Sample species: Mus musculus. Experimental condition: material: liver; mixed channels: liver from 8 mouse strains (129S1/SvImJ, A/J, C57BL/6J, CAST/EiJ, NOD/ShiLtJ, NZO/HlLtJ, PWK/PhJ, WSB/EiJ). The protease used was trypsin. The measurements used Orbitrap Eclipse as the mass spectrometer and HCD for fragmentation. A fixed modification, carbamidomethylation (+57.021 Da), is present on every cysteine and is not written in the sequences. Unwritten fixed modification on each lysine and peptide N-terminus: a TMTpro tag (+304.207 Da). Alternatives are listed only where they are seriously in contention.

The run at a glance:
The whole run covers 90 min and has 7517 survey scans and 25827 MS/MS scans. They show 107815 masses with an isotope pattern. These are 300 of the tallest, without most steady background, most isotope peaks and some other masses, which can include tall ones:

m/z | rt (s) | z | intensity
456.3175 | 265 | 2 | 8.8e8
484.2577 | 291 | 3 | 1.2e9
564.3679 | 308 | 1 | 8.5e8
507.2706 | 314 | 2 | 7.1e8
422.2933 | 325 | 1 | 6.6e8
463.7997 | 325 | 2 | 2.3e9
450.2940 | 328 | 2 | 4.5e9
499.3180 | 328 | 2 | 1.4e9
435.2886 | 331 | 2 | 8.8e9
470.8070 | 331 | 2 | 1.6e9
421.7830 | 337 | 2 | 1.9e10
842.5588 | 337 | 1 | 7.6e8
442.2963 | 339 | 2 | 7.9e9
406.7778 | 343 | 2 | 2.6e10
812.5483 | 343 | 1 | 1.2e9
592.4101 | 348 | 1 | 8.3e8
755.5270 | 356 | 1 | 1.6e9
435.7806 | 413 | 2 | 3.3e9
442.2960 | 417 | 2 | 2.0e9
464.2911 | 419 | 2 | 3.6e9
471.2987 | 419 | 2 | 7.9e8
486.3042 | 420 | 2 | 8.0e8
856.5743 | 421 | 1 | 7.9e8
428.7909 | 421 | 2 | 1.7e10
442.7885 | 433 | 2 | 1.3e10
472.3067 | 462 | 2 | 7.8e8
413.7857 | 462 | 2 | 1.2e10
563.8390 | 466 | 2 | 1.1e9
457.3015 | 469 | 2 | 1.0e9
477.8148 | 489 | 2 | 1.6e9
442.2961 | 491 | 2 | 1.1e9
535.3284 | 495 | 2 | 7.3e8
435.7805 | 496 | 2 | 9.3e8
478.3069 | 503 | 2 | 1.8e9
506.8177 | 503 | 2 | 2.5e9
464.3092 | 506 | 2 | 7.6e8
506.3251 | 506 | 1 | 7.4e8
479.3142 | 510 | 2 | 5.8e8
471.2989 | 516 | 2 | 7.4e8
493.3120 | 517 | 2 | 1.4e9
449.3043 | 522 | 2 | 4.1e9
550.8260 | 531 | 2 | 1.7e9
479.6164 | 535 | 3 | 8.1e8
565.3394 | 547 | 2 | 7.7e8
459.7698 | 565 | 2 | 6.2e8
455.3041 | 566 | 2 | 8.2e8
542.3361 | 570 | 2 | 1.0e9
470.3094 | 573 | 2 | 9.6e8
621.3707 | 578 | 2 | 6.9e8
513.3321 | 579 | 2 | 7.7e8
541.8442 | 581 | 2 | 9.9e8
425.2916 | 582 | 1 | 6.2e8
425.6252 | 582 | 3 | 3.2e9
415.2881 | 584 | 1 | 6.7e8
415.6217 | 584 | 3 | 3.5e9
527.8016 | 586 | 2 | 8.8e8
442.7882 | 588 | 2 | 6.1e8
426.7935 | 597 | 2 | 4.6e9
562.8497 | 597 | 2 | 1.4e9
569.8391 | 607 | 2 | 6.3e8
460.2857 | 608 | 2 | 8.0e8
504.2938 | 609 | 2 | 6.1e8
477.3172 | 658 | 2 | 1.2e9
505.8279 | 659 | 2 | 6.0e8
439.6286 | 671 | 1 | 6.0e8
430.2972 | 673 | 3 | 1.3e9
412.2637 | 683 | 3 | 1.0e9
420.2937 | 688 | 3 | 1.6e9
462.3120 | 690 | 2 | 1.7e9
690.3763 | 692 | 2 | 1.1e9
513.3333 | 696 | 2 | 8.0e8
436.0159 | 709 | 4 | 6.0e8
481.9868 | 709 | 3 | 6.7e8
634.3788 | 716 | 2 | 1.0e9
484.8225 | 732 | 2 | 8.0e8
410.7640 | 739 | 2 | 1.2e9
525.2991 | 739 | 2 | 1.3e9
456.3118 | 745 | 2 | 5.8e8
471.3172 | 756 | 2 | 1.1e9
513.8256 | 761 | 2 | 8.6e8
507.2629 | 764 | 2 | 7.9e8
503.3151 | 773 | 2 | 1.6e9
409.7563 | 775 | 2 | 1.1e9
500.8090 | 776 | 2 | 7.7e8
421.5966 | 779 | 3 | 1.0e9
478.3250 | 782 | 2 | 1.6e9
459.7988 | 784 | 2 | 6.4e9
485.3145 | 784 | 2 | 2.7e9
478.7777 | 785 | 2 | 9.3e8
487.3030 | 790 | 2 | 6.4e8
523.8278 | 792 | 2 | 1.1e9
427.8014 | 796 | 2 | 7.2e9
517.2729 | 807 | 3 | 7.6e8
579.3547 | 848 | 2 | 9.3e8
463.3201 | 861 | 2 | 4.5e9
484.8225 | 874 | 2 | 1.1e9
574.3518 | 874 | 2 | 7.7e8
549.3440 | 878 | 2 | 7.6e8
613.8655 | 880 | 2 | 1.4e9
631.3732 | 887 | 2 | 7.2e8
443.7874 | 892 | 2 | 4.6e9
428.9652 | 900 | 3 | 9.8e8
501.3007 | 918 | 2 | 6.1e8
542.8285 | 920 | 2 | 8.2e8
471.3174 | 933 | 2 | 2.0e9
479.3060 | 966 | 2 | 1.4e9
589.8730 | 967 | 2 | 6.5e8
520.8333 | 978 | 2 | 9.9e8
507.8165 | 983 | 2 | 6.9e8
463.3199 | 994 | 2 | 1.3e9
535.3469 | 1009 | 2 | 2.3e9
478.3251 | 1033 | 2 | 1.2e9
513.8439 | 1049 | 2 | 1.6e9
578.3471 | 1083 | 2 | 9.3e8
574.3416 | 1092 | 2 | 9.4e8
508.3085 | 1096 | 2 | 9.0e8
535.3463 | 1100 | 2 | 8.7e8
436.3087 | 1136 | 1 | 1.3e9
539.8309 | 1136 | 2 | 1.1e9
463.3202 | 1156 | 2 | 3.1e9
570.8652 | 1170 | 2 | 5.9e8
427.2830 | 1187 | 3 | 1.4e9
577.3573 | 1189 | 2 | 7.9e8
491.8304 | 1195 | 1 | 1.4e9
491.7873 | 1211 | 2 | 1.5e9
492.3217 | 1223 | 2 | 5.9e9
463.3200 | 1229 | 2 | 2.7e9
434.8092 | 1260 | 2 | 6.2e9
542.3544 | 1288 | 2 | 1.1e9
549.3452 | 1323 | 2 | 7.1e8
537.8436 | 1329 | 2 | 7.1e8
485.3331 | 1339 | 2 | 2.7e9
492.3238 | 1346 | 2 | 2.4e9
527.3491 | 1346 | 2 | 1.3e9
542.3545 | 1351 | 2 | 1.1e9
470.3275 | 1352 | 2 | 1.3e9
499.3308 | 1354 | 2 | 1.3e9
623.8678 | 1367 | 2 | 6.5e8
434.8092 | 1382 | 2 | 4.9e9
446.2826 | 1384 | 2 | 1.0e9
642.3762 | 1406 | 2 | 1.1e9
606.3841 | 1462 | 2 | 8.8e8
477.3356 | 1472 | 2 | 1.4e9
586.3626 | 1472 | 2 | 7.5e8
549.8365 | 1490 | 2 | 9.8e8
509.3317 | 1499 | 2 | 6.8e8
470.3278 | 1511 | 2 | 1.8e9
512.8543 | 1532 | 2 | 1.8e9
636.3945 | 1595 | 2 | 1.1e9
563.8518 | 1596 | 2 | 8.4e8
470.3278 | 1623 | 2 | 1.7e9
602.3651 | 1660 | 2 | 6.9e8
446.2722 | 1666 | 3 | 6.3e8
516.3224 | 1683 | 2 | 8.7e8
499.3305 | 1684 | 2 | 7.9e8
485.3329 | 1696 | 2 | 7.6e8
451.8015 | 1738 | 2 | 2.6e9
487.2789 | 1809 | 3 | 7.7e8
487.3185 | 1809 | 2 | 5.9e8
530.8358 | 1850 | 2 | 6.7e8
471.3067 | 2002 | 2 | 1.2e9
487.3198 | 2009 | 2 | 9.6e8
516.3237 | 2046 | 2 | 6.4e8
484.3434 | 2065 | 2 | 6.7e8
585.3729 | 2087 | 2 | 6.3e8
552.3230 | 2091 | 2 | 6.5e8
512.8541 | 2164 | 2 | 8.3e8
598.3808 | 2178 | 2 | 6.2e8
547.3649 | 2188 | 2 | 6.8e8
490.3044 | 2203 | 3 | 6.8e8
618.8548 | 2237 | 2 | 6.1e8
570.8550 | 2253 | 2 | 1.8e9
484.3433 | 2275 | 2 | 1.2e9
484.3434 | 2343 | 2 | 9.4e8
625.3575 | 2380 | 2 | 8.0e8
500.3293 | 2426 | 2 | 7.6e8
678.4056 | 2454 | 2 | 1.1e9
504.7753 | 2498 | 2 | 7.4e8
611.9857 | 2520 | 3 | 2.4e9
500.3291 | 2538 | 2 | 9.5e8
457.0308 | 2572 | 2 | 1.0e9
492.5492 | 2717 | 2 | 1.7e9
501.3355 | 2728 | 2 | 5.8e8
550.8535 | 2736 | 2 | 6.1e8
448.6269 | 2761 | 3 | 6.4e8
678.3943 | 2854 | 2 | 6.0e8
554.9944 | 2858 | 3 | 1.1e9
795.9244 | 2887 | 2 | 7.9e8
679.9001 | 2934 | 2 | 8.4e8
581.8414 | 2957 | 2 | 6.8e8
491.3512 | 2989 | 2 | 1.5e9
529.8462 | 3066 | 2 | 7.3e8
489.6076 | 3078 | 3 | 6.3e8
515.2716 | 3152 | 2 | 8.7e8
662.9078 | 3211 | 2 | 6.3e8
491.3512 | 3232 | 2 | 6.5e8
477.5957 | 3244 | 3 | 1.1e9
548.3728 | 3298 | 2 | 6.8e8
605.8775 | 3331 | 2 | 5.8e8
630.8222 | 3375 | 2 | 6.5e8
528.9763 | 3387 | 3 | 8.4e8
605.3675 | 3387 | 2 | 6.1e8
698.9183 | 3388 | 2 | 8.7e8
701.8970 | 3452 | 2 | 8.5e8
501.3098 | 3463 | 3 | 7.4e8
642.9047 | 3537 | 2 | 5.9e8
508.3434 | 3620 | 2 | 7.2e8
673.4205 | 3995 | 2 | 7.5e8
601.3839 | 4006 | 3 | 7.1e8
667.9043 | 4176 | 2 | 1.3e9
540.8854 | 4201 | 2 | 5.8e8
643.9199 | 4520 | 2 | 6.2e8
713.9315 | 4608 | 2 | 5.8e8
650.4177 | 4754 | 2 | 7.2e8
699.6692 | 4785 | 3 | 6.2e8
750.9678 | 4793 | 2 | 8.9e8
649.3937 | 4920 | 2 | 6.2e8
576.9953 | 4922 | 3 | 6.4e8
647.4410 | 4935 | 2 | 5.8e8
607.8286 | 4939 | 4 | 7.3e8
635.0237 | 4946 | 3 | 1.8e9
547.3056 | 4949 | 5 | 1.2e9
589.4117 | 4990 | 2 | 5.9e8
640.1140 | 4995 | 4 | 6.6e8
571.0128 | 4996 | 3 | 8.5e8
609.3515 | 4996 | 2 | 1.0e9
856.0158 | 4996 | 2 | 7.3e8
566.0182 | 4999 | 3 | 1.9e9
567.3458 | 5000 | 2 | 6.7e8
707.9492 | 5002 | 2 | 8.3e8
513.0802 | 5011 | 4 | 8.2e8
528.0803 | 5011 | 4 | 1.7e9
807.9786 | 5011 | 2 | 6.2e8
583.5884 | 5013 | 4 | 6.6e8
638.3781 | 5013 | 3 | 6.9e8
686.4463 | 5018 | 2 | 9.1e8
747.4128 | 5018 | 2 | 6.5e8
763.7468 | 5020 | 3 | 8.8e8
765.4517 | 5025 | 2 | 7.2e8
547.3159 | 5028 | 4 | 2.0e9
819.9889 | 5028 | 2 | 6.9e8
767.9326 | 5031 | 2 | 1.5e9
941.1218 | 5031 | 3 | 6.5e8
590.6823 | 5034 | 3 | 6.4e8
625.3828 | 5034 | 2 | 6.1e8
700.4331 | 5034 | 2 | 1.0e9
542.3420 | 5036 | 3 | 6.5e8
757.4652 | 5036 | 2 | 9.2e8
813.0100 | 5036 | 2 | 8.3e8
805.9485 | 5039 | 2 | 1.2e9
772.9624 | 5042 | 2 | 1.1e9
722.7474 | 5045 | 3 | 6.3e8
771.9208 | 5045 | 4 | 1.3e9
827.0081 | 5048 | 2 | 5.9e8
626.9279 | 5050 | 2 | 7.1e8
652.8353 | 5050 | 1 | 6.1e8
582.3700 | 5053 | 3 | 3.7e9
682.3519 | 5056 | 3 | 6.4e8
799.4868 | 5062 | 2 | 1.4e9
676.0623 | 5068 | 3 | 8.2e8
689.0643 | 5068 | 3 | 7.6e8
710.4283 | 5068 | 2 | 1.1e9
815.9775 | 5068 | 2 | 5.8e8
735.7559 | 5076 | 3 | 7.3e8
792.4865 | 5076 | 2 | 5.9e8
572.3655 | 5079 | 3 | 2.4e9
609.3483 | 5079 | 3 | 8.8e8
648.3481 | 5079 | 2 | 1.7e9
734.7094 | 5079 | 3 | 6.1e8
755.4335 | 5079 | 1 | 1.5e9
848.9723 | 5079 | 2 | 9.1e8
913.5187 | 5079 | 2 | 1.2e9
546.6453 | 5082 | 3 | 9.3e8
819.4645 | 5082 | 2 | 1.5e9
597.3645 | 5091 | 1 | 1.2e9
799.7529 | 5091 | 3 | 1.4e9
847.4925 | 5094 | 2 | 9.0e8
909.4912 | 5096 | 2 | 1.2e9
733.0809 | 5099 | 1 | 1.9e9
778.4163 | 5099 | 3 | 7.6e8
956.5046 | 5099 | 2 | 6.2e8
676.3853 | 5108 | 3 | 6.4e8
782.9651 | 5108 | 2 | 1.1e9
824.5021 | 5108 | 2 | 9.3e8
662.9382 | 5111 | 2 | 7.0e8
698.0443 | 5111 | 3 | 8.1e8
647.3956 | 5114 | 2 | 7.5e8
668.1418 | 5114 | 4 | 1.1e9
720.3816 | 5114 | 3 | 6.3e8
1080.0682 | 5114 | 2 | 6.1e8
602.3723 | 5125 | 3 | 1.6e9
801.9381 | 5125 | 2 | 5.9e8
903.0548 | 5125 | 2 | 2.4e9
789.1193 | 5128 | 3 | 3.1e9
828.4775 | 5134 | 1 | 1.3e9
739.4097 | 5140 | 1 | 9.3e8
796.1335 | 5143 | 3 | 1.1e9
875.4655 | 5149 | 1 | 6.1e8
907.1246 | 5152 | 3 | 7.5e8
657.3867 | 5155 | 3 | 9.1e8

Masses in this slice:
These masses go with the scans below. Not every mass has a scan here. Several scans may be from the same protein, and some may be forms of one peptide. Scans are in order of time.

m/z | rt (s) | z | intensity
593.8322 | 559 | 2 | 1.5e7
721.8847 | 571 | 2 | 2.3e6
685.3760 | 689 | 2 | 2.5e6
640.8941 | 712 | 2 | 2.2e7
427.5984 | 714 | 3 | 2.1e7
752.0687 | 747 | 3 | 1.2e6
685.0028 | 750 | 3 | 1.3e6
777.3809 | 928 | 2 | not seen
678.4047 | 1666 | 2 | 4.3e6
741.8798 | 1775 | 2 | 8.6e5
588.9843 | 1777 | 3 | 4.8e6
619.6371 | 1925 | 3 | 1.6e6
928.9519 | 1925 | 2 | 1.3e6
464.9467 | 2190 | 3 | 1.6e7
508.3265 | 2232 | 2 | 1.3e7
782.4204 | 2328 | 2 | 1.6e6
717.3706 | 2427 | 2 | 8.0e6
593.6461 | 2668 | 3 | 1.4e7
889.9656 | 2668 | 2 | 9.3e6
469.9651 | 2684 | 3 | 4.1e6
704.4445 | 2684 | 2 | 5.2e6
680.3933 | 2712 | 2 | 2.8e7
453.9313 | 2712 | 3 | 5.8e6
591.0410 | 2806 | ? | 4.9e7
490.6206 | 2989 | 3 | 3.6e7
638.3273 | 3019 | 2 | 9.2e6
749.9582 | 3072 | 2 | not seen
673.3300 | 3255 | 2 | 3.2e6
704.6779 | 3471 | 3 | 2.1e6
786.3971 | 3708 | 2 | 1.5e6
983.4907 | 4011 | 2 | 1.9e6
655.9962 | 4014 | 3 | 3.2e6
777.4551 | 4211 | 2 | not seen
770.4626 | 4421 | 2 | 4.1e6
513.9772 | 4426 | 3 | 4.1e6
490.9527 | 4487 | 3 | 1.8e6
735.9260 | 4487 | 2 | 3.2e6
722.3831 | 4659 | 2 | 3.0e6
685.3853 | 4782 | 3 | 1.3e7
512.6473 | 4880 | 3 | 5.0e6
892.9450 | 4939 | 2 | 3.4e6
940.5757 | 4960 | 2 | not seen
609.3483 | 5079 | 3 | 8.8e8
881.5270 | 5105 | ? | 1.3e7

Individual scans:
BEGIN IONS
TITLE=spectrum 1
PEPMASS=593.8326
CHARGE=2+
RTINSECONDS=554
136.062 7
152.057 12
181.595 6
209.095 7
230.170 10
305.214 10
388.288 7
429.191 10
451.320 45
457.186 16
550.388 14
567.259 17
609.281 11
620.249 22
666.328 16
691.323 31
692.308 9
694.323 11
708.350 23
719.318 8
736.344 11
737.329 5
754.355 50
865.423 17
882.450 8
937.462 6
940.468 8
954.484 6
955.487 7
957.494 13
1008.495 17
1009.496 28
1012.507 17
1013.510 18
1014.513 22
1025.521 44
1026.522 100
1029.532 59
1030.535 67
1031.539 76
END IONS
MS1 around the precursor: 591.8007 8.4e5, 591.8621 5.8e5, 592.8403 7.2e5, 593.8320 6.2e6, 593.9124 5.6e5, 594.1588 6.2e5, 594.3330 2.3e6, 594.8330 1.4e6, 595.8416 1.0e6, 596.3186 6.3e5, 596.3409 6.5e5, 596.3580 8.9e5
Ions assigned: no ion series assigned
Interpretation: no reliable match

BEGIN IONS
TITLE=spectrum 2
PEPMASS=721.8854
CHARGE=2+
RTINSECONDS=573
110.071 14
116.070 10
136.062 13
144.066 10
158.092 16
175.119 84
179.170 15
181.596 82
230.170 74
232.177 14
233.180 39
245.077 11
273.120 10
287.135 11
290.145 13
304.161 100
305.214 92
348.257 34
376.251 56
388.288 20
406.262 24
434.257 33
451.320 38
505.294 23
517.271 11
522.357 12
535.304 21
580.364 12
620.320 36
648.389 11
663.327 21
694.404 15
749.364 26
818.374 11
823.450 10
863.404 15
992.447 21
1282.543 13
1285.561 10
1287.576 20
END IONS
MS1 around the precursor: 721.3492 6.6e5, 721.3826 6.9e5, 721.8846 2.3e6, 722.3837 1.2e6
Ions assigned:
y1: 451.320
y2: 580.364
y3: 694.404
y4: 823.450
b1: 376.251
b2: 505.294
b3: 620.320
b4: 749.364
b5: 863.404
b6: 992.447
a1: 348.257
cleaved tag: 305.214
Interpretation: AEDENEK, probability 99%
From: Proteasome adapter and scaffold protein ECM29 (Ecpas, Q6PDI5)

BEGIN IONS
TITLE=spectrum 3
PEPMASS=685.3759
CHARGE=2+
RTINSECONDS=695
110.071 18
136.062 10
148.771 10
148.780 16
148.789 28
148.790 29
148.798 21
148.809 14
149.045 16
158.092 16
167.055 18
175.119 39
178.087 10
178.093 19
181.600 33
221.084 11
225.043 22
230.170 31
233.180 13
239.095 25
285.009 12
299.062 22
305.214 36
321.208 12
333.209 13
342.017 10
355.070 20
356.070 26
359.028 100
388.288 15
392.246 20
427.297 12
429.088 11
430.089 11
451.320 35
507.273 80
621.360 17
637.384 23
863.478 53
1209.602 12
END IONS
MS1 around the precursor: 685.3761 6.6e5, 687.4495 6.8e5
Ions assigned:
y1: 451.320
y3: 637.384
y5: 863.478
b1: 392.246
b2: 507.273
cleaved tag: 305.214
Interpretation: SDPEGEK, probability 90%
From: Pyridoxal-dependent decarboxylase domain-containing protein 1 (Pdxdc1, Q99K01)

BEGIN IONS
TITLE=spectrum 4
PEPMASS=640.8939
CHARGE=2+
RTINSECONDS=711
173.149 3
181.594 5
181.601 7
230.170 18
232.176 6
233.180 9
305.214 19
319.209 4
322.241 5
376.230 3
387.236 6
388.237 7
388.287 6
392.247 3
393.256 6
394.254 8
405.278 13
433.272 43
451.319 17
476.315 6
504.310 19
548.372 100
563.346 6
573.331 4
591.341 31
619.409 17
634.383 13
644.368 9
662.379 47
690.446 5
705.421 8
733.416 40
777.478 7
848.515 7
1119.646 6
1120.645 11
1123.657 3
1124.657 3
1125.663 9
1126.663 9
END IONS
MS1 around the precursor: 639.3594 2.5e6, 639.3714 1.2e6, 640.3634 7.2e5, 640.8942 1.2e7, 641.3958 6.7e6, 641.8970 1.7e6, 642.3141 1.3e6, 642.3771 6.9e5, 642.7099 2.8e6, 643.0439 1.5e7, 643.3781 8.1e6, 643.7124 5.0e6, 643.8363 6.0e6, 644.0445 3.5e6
Ions assigned:
y1: 451.319
y2: 548.372
y3: 619.409
y4: 690.446
y5: 777.478
y6: 848.515
b1: 433.272
b2: 504.310
b3: 591.341
b4: 662.379
b5: 733.416
b3-H2O: 573.331
b4-H2O: 644.368
a1: 405.278
a2: 476.315
a3: 563.346
a4: 634.383
a5: 705.421
cleaved tag: 305.214
Interpretation: QASAAPK, probability 99%
From: ATP synthase F(1) complex catalytic subunit beta, mitochondrial (Atp5f1b, P56480)

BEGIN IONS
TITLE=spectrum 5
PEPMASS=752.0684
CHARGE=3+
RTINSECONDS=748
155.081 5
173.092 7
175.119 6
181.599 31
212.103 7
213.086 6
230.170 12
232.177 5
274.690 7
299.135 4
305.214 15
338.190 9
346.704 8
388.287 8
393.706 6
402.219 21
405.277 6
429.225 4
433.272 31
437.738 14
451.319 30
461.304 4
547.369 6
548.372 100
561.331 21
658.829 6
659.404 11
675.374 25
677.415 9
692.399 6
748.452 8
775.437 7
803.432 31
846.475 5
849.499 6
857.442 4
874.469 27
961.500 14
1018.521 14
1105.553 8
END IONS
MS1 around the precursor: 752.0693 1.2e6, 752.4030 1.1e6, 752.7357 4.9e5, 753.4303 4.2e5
Ions assigned:
y1: 451.319
y2: 548.372
y2(2+): 274.690
y3: 677.415
y4: 748.452
y5: 849.499
b1: 433.272
b2: 561.331
b3: 675.374
b4: 803.432
b5: 874.469
b6: 961.500
b7: 1018.521
b8: 1105.553
y3-H2O: 659.404
b5-NH3: 857.442
a1: 405.277
a4: 775.437
a5: 846.475
int(TA-H2O): 155.081
int(TA): 173.092
cleaved tag: 305.214
Interpretation: QQNQASGSQTATAEPK, probability 99%
From: a variant or close relative of ATP-binding cassette sub-family C member 3 (Abcc3, B2RX12)

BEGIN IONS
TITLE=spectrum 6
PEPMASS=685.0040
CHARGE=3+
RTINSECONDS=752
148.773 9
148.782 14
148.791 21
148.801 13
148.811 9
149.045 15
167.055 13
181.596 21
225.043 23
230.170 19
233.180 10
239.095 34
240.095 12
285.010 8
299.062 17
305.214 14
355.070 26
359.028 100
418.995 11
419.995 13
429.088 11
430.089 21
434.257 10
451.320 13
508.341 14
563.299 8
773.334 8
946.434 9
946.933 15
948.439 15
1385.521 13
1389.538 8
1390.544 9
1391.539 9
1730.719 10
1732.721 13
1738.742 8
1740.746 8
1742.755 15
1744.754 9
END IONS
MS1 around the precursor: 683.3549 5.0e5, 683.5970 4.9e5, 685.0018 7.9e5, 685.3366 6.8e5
Ions assigned:
y1: 451.320
y2: 508.341
b1: 434.257
b2: 563.299
cleaved tag: 305.214
Interpretation: EEAAAGSGSTGEGDGK + a sodium ion in place of a proton (+21.982 Da) (site open), probability 40%
From: 26S proteasome non-ATPase regulatory subunit 3 (Psmd3, P14685), if the peptide is right

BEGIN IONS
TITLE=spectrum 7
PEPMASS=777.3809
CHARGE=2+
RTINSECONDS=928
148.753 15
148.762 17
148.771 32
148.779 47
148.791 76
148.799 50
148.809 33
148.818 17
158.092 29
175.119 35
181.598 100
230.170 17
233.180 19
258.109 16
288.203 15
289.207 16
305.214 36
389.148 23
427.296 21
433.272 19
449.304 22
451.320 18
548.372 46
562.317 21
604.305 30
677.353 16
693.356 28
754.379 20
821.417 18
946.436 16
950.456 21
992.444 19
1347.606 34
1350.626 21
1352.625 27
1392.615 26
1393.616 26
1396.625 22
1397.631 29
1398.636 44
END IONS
Ions assigned:
y1: 175.119
y5: 604.305
y8: 992.444
b1: 433.272
b2: 562.317
b3: 693.356
b4: 821.417
b5: 950.456
y1-NH3: 158.092
cleaved tag: 305.214
Interpretation: QEMQEVQS(fo)SR, probability 45% or QEMQEVQSS(fo)R, probability 45%
Positional isomers that this scan does not fully resolve.
From: Heterogeneous nuclear ribonucleoproteins A2/B1 (Hnrnpa2b1, O88569)

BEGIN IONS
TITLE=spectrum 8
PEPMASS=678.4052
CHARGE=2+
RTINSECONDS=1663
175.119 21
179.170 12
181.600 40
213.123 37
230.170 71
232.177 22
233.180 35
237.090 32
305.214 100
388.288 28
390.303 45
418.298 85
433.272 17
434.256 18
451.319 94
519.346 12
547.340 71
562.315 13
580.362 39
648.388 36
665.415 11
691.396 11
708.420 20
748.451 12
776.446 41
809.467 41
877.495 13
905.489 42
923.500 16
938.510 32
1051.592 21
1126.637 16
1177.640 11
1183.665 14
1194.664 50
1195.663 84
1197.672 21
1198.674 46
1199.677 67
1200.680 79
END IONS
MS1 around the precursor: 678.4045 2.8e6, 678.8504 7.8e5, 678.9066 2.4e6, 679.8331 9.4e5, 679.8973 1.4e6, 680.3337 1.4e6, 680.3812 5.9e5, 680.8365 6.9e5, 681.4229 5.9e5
Ions assigned:
y1: 451.319
y4: 708.420
y5: 809.467
y6: 938.510
b1: 418.298
b2: 547.340
b3: 648.388
b6: 905.489
y4-NH3: 691.396
a1: 390.303
a2: 519.346
a6: 877.495
cleaved tag: 305.214
Interpretation: IETEAGK, probability 60%
From: CUB and sushi domain-containing protein 1 (Csmd1, Q923L3), if the peptide is right

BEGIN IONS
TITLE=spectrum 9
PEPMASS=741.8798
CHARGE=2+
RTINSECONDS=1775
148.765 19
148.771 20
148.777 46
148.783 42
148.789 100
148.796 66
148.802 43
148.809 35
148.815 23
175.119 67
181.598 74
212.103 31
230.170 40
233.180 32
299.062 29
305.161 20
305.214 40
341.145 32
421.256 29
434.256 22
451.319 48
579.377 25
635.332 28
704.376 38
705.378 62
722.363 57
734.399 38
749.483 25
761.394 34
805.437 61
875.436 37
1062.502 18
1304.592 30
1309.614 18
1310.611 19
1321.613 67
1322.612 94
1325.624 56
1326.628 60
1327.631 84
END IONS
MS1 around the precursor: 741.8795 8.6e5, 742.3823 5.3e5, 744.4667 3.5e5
Ions assigned:
y1: 175.119
y3: 421.256
y6: 761.394
y7: 875.436
b4: 722.363
b7: 1062.502
y2-NH3: 305.161
cleaved tag: 305.214
Interpretation: SSENPNEVFR, probability 90%
From: Ubiquitin carboxyl-terminal hydrolase 5 (Usp5, P56399)

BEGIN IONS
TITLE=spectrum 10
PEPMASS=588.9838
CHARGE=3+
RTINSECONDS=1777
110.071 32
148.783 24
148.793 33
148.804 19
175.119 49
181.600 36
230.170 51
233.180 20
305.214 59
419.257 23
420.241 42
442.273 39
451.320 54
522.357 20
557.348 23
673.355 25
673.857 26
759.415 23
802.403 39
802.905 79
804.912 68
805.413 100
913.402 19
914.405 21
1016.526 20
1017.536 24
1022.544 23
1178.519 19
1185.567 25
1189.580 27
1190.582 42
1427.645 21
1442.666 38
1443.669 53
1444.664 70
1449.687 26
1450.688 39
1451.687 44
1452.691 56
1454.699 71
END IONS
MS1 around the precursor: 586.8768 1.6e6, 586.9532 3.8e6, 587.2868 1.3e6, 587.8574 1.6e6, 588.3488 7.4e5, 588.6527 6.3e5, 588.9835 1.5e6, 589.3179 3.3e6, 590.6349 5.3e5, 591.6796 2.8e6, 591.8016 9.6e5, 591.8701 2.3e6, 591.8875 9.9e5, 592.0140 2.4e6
Ions assigned:
y1: 451.320
y2: 522.357
y9(2+): 673.355
b1: 420.241
imm. H: 110.071
cleaved tag: 305.214
y9(2+) isotope: 673.857
Interpretation: DAVTYTEHAK + a sodium ion in place of a proton (+21.982 Da) (site open), probability 30%
From: Histone H4 (H4c1, P62806), if the peptide is right

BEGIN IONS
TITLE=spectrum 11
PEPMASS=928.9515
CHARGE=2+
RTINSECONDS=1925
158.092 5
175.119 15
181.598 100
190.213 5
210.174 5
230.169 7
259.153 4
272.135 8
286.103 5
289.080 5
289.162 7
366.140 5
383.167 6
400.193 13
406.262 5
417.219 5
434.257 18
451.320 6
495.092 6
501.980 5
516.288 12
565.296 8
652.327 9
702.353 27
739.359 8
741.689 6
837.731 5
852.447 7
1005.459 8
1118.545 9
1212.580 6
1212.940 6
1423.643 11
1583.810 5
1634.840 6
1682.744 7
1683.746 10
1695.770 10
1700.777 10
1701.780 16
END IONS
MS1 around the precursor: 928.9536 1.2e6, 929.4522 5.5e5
Ions assigned:
y1: 175.119
y2: 289.162
y3: 417.219
y4: 516.288
y6: 702.353
y9: 1005.459
y10: 1118.545
y13: 1423.643
b1: 434.257
b2: 565.296
b3: 652.327
b4: 739.359
b5: 852.447
b9: 1212.580
y1-NH3: 158.092
y2-NH3: 272.135
y3-NH3: 400.193
a1: 406.262
Interpretation: EMSSLSSEGEVQNR, probability 99%
From: ATP-binding cassette sub-family C member 3 (Abcc3, B2RX12)

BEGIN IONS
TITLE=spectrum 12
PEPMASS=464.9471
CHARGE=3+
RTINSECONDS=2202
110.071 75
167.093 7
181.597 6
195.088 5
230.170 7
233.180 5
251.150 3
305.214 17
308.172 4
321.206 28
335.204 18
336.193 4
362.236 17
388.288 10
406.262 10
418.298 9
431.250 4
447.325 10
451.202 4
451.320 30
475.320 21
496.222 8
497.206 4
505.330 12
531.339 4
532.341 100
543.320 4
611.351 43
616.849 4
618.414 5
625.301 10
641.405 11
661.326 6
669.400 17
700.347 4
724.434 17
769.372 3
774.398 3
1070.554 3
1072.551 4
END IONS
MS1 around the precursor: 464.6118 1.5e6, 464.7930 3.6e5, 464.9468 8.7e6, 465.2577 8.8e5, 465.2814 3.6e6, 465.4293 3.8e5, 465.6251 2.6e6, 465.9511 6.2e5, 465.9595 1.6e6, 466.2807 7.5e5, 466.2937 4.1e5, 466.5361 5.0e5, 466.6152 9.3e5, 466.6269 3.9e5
Ions assigned:
y1: 451.320
y2: 611.351
y3: 724.434
y4(2+): 431.250
b1: 362.236
b2: 475.320
b3: 532.341
b4: 669.400
b4(2+): 335.204
a2: 447.325
a4: 641.405
int(GH-CO): 167.093
int(GH): 195.088
int(HL): 251.150
int(IGH): 308.172
imm. H: 110.071
cleaved tag: 305.214
Interpretation: GIGHLCK, probability 99%
From: L-serine dehydratase/L-threonine deaminase (Sds, Q8VBT2)

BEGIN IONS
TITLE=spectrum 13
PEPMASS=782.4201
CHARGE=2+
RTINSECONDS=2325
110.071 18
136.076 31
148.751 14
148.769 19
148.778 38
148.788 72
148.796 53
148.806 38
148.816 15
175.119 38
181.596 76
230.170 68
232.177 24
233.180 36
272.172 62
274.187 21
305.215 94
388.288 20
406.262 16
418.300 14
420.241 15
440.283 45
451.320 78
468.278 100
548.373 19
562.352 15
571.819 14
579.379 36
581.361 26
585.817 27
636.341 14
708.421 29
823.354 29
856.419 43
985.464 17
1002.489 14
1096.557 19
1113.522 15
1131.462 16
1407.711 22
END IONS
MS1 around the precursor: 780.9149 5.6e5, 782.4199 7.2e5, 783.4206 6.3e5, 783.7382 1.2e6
Ions assigned:
y1: 451.320
y2: 579.379
y3: 708.421
y6: 1096.557
b1: 468.278
b2: 581.361
b4: 856.419
b5: 985.464
b6: 1113.522
y2-NH3: 562.352
a1: 440.283
imm. Y: 136.076
cleaved tag: 305.215
Interpretation: YLCDEQK, probability 99%
From: Eukaryotic translation initiation factor 4 gamma 1 (Eif4g1, Q6NZJ6)

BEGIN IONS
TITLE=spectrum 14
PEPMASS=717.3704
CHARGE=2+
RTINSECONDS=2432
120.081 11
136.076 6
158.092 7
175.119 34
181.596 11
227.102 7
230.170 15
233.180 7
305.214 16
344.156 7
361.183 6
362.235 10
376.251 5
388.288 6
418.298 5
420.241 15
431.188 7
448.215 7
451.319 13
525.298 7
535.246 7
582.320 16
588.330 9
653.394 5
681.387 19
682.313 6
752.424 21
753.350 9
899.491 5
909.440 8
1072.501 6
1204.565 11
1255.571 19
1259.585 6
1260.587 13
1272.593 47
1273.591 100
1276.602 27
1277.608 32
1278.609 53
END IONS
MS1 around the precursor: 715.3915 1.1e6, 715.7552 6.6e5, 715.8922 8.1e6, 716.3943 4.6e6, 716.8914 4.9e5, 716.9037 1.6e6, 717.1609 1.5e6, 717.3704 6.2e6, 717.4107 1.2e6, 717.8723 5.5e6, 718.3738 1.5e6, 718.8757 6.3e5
Ions assigned:
y1: 175.119
y3: 361.183
y4: 448.215
y5: 535.246
y6: 682.313
y7: 753.350
y9: 909.440
y10: 1072.501
b1: 362.235
b2: 525.298
b3: 582.320
b4: 681.387
b5: 752.424
b6: 899.491
y1-NH3: 158.092
y3-NH3: 344.156
y4-NH3: 431.188
a4: 653.394
imm. F: 120.081
imm. Y: 136.076
cleaved tag: 305.214
Interpretation: GYGVAFSSGER, probability 99%
From: a variant or close relative of Cytochrome P450 2A5 (Cyp2a5, P20852)

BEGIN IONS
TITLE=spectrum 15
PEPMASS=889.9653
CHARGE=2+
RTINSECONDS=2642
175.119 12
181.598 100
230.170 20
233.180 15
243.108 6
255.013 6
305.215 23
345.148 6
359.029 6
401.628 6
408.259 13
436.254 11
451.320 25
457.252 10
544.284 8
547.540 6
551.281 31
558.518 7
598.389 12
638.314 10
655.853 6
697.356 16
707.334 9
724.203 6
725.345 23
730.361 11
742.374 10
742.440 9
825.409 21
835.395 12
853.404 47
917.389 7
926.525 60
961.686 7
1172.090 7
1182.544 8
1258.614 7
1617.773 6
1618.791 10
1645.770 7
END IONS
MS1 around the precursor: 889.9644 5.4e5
Ions assigned:
y1: 451.320
y2: 598.389
y4: 742.440
y6: 926.525
b1: 436.254
b2: 551.281
b3: 638.314
b4: 725.345
b5: 853.404
b4-H2O: 707.334
b5-H2O: 835.395
a1: 408.259
a5: 825.409
cleaved tag: 305.215
Interpretation: MDSSQPSGSFK, probability 99%
From: L-serine dehydratase/L-threonine deaminase (Sds, Q8VBT2)

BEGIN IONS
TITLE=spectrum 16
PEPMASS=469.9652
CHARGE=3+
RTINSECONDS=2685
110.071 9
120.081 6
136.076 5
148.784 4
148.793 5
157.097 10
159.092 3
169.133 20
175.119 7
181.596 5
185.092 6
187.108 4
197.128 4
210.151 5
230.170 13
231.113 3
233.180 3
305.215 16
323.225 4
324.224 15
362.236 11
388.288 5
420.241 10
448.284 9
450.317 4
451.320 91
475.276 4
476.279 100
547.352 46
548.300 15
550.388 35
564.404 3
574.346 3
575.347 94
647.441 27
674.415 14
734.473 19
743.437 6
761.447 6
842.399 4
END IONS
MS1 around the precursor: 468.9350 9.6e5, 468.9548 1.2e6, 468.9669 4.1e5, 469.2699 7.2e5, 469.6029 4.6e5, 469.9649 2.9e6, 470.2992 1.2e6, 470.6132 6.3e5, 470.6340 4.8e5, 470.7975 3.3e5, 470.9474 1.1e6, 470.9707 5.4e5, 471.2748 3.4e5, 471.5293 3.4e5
Ions assigned:
y1: 451.320
y2: 550.388
y3: 647.441
y3(2+): 324.224
y4: 734.473
b1: 362.236
b2: 476.279
b3: 575.347
b4: 674.415
b5: 761.447
b5-H2O: 743.437
a2: 448.284
a3: 547.352
int(SP-CO): 157.097
int(PV-CO): 169.133
int(SP): 185.092
int(VS): 187.108
int(PV): 197.128
cleaved tag: 305.215
Interpretation: GNVVSPVK, probability 99%
From: Pro-cathepsin H (Ctsh, P49935)

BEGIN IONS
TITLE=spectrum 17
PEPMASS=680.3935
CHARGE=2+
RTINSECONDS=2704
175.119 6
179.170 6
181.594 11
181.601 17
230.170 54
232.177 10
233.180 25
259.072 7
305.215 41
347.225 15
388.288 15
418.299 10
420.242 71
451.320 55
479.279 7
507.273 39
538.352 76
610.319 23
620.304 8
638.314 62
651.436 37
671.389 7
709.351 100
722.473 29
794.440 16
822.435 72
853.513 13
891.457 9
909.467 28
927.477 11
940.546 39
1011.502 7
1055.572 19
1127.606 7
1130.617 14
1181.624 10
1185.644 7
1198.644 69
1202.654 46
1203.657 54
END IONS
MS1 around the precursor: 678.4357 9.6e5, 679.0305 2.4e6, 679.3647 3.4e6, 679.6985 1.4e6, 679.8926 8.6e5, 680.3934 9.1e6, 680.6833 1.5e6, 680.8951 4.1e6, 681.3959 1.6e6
Ions assigned:
y1: 451.320
y2: 538.352
y3: 651.436
y4: 722.473
y5: 853.513
y6: 940.546
b1: 420.242
b2: 507.273
b3: 638.314
b4: 709.351
b5: 822.435
b6: 909.467
b3-H2O: 620.304
b6-H2O: 891.457
a2: 479.279
a3: 610.319
a5: 794.440
precursor-H2O(2+): 671.389
cleaved tag: 305.215
Interpretation: DSMALSK, probability 99%
From: L-serine dehydratase/L-threonine deaminase (Sds, Q8VBT2)

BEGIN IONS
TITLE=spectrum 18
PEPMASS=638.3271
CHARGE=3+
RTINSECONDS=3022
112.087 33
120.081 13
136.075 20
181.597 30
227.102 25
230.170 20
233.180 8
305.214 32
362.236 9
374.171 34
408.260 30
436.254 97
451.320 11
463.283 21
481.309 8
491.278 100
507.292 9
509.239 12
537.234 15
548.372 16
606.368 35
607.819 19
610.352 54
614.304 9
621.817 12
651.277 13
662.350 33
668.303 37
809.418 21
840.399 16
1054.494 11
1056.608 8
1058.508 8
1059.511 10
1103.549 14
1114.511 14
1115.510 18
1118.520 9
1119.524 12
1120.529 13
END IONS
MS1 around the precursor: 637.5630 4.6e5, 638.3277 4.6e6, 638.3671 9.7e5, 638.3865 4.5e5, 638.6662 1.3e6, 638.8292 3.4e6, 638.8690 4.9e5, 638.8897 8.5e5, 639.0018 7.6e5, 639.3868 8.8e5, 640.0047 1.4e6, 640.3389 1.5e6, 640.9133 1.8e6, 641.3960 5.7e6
Ions assigned: no ion series assigned
Interpretation: unknown

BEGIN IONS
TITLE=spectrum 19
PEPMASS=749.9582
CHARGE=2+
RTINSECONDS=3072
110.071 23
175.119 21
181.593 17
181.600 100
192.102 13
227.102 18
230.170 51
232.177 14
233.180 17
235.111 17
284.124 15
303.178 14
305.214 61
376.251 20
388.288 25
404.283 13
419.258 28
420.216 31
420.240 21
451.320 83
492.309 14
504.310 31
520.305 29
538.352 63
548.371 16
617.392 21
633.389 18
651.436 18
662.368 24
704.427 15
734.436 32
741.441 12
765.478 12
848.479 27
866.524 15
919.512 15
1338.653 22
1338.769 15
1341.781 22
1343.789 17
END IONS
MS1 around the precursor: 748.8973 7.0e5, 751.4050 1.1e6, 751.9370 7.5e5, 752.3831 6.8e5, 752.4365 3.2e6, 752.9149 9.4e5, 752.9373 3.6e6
Ions assigned:
y1: 451.320
y2: 538.352
y3: 651.436
y4: 765.478
y5: 866.524
b1: 419.258
b2: 520.305
b3: 633.389
b4: 734.436
b5: 848.479
a2: 492.309
precursor-NH3(2+): 741.441
cleaved tag: 305.214
Interpretation: NTITNLSK, probability 99%
From: DNA topoisomerase 1 (Top1, Q04750)

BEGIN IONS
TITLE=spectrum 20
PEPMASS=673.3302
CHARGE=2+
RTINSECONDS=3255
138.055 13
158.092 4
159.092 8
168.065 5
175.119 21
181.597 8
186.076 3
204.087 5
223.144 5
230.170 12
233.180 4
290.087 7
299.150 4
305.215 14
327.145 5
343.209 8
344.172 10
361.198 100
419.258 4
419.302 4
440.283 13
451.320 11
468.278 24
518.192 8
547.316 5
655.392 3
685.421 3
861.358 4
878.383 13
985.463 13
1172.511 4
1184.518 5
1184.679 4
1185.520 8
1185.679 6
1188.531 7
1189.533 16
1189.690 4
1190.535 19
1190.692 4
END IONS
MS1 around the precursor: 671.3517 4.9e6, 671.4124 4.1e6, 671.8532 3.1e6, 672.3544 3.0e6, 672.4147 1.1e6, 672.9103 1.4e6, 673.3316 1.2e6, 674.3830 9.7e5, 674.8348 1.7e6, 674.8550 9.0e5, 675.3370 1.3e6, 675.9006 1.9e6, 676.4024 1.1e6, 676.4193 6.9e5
Ions assigned:
y1: 175.119
y2: 361.198
y7: 878.383
b1: 468.278
b6: 985.463
y1-NH3: 158.092
y2-NH3: 344.172
y7-NH3: 861.358
b2-H2O: 547.316
a1: 440.283
int(PSSMD): 518.192
imm. W: 159.092
cleaved tag: 305.215
Interpretation: YPSSMDWR, probability 45%
From: Pro-cathepsin H (Ctsh, P49935), if the peptide is right

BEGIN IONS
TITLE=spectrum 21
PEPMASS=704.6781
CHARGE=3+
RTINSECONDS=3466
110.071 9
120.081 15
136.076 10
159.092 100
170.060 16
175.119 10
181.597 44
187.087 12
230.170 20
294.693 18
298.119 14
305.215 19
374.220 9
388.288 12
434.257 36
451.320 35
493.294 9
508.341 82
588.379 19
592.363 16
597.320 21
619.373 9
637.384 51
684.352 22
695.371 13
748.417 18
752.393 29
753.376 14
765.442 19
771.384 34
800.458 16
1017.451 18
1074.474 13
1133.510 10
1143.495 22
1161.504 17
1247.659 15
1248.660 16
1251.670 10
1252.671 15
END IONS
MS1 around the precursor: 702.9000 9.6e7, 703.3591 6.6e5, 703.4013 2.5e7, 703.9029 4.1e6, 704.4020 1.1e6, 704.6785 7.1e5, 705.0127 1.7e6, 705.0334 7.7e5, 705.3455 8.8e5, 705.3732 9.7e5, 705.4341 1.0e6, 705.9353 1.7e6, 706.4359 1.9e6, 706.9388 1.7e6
Ions assigned:
y1: 451.320
y2: 508.341
y3: 637.384
y4: 765.442
b1: 434.257
b2: 597.320
b3: 684.352
b4: 771.384
b6: 1017.451
b7: 1074.474
b8: 1161.504
y3-H2O: 619.373
y4-NH3: 748.417
y4-H2O(2+): 374.220
b4-H2O: 753.376
b8-H2O: 1143.495
a8: 1133.510
imm. Y: 136.076
imm. W: 159.092
cleaved tag: 305.215
Interpretation: EYSSMDGSWQEGK, probability 99%
From: Sphingosine-1-phosphate lyase 1 (Sgpl1, Q8R0X7)

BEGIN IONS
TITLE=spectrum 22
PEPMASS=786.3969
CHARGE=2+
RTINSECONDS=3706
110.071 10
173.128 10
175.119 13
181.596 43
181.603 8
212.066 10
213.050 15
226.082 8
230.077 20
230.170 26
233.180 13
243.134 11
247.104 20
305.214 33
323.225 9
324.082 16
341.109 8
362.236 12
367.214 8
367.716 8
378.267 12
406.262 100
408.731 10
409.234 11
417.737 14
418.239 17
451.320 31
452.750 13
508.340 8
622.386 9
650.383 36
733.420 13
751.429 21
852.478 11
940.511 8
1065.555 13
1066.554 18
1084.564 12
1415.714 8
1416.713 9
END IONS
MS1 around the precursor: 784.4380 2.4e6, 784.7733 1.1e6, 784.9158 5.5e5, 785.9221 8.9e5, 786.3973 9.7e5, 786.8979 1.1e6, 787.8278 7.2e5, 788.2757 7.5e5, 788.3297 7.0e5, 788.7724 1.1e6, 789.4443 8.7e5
Ions assigned:
y2: 247.104
b1: 406.262
b3: 650.383
b4: 751.429
b5: 852.478
y2-NH3: 230.077
b4-H2O: 733.420
b8-H2O: 1065.555
a1: 378.267
a3: 622.386
cleaved tag: 305.214
Interpretation: TPFTTSGSLENN, probability 90%
From: Cysteine dioxygenase type 1 (Cdo1, P60334)

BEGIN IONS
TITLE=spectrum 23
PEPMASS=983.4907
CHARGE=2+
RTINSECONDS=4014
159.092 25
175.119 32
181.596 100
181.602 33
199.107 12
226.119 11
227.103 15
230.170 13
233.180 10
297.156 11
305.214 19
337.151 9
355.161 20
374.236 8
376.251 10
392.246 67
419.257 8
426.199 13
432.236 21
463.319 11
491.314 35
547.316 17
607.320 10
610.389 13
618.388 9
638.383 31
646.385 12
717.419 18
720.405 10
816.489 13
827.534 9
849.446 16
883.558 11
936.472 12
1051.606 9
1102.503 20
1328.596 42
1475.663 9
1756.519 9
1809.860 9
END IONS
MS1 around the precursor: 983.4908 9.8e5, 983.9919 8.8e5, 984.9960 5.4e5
Ions assigned:
y1: 175.119
y3: 432.236
y9: 1102.503
y11: 1328.596
y12: 1475.663
b1: 392.246
b2: 491.314
b3: 638.383
b4-H2O: 717.419
a2: 463.319
a3: 610.389
int(PE-CO): 199.107
int(PE): 227.103
int(PEQ-H2O): 337.151
int(PEQ): 355.161
int(PEQA): 426.199
imm. W: 159.092
cleaved tag: 305.214
Interpretation: SVFPEQANNNEWAR, probability 90%
From: 26S proteasome non-ATPase regulatory subunit 3 (Psmd3, P14685)

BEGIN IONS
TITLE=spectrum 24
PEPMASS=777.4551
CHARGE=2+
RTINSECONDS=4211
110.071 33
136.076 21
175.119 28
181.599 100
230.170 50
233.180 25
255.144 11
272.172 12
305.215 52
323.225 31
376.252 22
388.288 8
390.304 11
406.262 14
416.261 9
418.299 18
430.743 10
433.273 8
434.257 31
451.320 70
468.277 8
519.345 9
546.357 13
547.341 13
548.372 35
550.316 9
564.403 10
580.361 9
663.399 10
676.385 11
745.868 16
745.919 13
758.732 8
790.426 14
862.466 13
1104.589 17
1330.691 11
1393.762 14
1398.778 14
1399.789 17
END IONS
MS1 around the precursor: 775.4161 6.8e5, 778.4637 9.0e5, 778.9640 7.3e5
Ions assigned:
y1: 451.320
y2: 580.361
b1: 434.257
b2: 547.341
b3: 676.385
b4: 790.426
a1: 406.262
a2: 519.345
cleaved tag: 305.215
Interpretation: ELENALEK, probability 98%
From: Porphobilinogen deaminase (Hmbs, P22907)

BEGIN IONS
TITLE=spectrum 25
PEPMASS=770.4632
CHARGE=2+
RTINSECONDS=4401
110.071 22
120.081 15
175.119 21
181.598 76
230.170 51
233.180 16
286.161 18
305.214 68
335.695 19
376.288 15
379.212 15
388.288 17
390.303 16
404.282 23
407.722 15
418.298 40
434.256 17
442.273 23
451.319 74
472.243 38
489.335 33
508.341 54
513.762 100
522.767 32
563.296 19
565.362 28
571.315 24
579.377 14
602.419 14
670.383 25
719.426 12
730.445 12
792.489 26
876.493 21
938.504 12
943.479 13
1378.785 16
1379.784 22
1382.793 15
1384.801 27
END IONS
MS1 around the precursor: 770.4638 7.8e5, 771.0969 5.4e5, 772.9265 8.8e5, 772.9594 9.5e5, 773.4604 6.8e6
Ions assigned:
y1: 451.319
y2: 508.341
y3: 565.362
y6: 938.504
b1: 418.298
b2: 489.335
b3: 602.419
b5: 876.493
a1: 390.303
cleaved tag: 305.214
Interpretation: LALNCVGGK, probability 99%
From: Enoyl-[acyl-carrier-protein] reductase, mitochondrial (Mecr, Q9DCS3)

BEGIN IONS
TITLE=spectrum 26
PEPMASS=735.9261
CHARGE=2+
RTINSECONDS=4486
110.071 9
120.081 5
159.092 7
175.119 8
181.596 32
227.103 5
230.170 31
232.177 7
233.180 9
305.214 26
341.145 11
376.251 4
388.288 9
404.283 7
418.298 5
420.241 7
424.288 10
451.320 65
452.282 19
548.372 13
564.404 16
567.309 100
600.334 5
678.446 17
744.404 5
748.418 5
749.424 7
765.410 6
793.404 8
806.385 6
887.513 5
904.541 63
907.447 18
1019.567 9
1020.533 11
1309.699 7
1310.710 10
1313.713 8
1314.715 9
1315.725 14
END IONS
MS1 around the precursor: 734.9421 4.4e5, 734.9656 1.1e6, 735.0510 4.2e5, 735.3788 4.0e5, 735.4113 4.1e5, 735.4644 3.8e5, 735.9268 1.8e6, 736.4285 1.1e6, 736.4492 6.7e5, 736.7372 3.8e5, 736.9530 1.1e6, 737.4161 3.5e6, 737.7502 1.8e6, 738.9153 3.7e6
Ions assigned:
y1: 451.320
y2: 564.404
y3: 678.446
y5: 904.541
y6: 1019.567
b1: 452.282
b2: 567.309
b4: 793.404
b5: 907.447
b6: 1020.533
y5-NH3: 887.513
a1: 424.288
a4: 765.410
int(PE): 227.103
int(PEN): 341.145
imm. F: 120.081
cleaved tag: 305.214
Interpretation: FDPENIK, probability 99%
From: Cytochrome P450 CYP4F15 (Cyp4f15, Q99N18)

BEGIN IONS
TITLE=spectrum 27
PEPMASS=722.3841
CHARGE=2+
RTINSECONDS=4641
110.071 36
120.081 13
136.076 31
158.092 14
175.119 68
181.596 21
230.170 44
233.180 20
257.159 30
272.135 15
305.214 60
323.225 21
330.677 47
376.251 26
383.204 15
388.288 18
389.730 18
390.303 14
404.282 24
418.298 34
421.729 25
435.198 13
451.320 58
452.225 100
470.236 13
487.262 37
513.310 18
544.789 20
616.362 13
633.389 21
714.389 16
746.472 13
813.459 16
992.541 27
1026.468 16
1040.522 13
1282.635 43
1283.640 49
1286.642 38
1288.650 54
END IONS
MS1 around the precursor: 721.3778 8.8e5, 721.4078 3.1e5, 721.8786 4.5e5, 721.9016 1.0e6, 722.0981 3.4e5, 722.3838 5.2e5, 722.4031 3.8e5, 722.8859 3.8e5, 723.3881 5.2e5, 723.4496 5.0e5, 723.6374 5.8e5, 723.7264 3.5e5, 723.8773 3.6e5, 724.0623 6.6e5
Ions assigned:
y1: 175.119
y3: 452.225
y8: 1026.468
b1: 418.298
b3: 633.389
b4: 746.472
b6: 992.541
y1-NH3: 158.092
y2-NH3: 272.135
y3-NH3: 435.198
b3-NH3: 616.362
a1: 390.303
imm. Y: 136.076
cleaved tag: 305.214
Interpretation: LNTIMDYNR, probability 99%
From: ATP-binding cassette sub-family C member 3 (Abcc3, B2RX12)

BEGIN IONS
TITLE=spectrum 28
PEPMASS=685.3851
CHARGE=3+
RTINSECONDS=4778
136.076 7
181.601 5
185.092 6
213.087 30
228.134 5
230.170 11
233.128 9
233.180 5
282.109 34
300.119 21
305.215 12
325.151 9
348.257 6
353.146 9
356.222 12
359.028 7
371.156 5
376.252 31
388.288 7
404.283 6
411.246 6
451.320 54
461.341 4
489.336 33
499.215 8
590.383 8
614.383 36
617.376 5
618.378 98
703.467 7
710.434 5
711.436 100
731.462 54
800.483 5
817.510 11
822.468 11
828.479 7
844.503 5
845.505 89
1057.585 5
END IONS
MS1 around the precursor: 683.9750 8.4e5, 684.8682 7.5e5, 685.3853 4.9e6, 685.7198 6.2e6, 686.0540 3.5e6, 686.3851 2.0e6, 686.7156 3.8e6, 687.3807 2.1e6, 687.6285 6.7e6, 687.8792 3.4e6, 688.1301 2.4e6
Ions assigned:
y1: 451.320
y2: 614.383
y3: 711.436
y3(2+): 356.222
b1: 376.252
b2: 489.336
b3: 618.378
b4: 731.462
b5: 845.505
b7: 1057.585
y4-NH3: 822.468
b5-NH3: 828.479
a1: 348.257
a2: 461.341
a3: 590.383
a4: 703.467
a5: 817.510
int(PD-CO): 185.092
int(PD): 213.087
int(IN): 228.134
int(PDS-H2O): 282.109
int(PDS): 300.119
int(PDSA): 371.156
int(PDSAQ): 499.215
imm. Y: 136.076
cleaved tag: 305.215
Interpretation: AIEINPDSAQPYK, probability 99%
From: Hsc70-interacting protein (St13, Q99L47)

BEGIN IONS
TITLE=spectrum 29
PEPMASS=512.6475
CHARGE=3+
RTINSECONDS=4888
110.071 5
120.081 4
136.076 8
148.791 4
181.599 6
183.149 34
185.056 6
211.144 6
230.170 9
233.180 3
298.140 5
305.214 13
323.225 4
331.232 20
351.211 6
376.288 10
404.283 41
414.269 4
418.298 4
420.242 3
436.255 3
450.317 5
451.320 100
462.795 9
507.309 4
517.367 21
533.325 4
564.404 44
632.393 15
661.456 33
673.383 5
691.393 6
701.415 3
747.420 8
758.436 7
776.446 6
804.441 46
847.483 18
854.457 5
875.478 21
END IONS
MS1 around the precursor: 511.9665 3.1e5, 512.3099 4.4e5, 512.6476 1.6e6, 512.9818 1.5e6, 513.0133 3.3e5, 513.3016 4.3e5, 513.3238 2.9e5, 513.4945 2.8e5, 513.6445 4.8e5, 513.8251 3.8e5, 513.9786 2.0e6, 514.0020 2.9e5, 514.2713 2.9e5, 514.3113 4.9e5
Ions assigned:
y1: 451.320
y2: 564.404
y3: 661.456
y3(2+): 331.232
b1: 404.283
b2: 517.367
b3: 632.393
b4: 747.420
b5: 804.441
b6: 875.478
a1: 376.288
a5: 776.446
a6: 847.483
int(PI-CO): 183.149
int(PI): 211.144
cleaved tag: 305.214
Interpretation: VLDS(fo)GAPIK, probability 75%
From: ATP synthase F(1) complex catalytic subunit beta, mitochondrial (Atp5f1b, P56480), if the peptide is right

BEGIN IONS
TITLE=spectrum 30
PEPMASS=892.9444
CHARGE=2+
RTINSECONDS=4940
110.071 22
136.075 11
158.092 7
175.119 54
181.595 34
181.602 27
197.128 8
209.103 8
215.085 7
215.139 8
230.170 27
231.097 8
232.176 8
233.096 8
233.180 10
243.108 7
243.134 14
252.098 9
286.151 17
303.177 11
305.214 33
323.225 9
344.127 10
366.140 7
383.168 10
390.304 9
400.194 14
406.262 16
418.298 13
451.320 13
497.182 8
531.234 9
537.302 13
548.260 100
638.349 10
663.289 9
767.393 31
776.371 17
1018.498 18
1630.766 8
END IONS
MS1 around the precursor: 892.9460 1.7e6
Ions assigned:
y1: 175.119
y2: 303.177
y4: 548.260
y5: 663.289
y6: 776.371
y8: 1018.498
b1: 406.262
b2: 537.302
b3: 638.349
b4: 767.393
y1-NH3: 158.092
y2-NH3: 286.151
y3-NH3: 400.194
y4-NH3: 531.234
int(MT-H2O): 215.085
int(EL-CO): 215.139
int(TE): 231.097
int(MT): 233.096
int(NQ): 243.108
int(EL): 243.134
cleaved tag: 305.214
Interpretation: TMTELEIDMNQR, probability 99%
From: Ubiquitin carboxyl-terminal hydrolase 5 (Usp5, P56399)

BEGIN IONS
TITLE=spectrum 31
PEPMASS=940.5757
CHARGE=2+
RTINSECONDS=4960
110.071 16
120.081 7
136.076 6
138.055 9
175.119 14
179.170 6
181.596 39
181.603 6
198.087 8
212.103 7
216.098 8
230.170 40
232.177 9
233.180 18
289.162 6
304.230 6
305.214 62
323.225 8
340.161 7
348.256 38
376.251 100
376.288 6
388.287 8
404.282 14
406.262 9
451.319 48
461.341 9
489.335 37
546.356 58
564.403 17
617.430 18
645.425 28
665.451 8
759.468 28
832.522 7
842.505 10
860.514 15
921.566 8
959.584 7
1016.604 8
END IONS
Ions assigned:
y1: 451.319
y2: 564.403
y3: 665.451
y6: 921.566
b1: 376.251
b2: 489.335
b3: 546.356
b4: 645.425
b5: 759.468
b6: 860.514
b7: 959.584
b8: 1016.604
b6-H2O: 842.505
a1: 348.256
a2: 461.341
a4: 617.430
a6: 832.522
int(NT-H2O): 198.087
int(NT): 216.098
cleaved tag: 305.214
Interpretation: ALGVNTVGAQTLK, probability 99%
From: L-serine dehydratase/L-threonine deaminase (Sds, Q8VBT2)

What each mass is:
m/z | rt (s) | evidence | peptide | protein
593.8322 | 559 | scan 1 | unlabelled | -
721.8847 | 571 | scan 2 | AEDENEK | Ecpas
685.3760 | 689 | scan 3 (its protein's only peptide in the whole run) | SDPEGEK | Pdxdc1 (rests on one peptide)
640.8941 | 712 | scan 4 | QASAAPK | Atp5f1b
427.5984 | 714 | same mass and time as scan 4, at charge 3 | QASAAPK | Atp5f1b
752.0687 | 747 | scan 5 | QQNQASGSQTATAEPK | a variant or close relative of Abcc3
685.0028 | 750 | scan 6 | EEAAAGSGSTGEGDGK with a sodium ion in place of a proton (+21.982 Da); the site is not settled (only a guess) | Psmd3, if the peptide is right
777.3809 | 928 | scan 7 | QEMQEVQS(fo)SR (site uncertain) | Hnrnpa2b1
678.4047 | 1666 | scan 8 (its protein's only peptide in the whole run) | IETEAGK (uncertain) | Csmd1, if the peptide is right (rests on one peptide)
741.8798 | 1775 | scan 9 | SSENPNEVFR | Usp5
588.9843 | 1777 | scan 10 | DAVTYTEHAK and a sodium ion in place of a proton (+21.982 Da), position not fixed by the fragments (only a guess) | H4c1, if the peptide is right
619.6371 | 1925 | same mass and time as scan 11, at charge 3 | EMSSLSSEGEVQNR | Abcc3
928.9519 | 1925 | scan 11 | EMSSLSSEGEVQNR | Abcc3
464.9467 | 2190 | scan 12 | GIGHLCK | Sds
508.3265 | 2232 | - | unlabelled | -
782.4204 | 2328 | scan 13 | YLCDEQK | Eif4g1
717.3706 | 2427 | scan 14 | GYGVAFSSGER | a variant or close relative of Cyp2a5
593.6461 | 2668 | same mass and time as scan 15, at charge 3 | MDSSQPSGSFK | Sds
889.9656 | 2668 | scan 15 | MDSSQPSGSFK | Sds
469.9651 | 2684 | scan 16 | GNVVSPVK | Ctsh
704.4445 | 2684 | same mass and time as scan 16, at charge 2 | GNVVSPVK | Ctsh
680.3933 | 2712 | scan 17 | DSMALSK | Sds
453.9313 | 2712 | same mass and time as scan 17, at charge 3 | DSMALSK | Sds
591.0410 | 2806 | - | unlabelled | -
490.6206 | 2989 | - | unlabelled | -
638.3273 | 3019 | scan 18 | unlabelled | -
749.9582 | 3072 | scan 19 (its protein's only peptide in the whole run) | NTITNLSK | Top1 (rests on one peptide)
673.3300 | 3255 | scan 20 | YPSSMDWR (only a guess) | Ctsh, if the peptide is right
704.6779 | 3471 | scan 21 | EYSSMDGSWQEGK | Sgpl1
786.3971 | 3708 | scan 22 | TPFTTSGSLENN | Cdo1
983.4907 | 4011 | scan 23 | SVFPEQANNNEWAR | Psmd3
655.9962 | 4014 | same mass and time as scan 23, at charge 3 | SVFPEQANNNEWAR | Psmd3
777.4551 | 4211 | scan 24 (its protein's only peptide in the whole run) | ELENALEK | Hmbs (rests on one peptide)
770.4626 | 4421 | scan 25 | LALNCVGGK | Mecr
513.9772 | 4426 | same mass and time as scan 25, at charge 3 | LALNCVGGK | Mecr
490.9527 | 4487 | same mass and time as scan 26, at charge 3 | FDPENIK | Cyp4f15
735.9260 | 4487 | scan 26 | FDPENIK | Cyp4f15
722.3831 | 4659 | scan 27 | LNTIMDYNR | Abcc3
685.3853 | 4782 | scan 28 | AIEINPDSAQPYK | St13
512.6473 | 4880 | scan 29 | VLDS(fo)GAPIK (uncertain) | Atp5f1b, if the peptide is right
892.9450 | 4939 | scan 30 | TMTELEIDMNQR | Usp5
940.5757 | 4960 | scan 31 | ALGVNTVGAQTLK | Sds
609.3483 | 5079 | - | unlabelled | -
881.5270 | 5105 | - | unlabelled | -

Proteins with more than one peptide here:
- Scans 5, 11 and 27: 3 peptides of ATP-binding cassette sub-family C member 3 (Abcc3, B2RX12) or of its close relatives.
- Scans 9 and 30: 2 peptides of Ubiquitin carboxyl-terminal hydrolase 5 (Usp5, P56399). These scans cover residues 292-303 and 453-462 of its 858 residues.
- Scans 12, 15, 17 and 31: 4 peptides of L-serine dehydratase/L-threonine deaminase (Sds, Q8VBT2). These scans cover residues 15-21, 31-41, 44-50 and 222-234 of its 327 residues.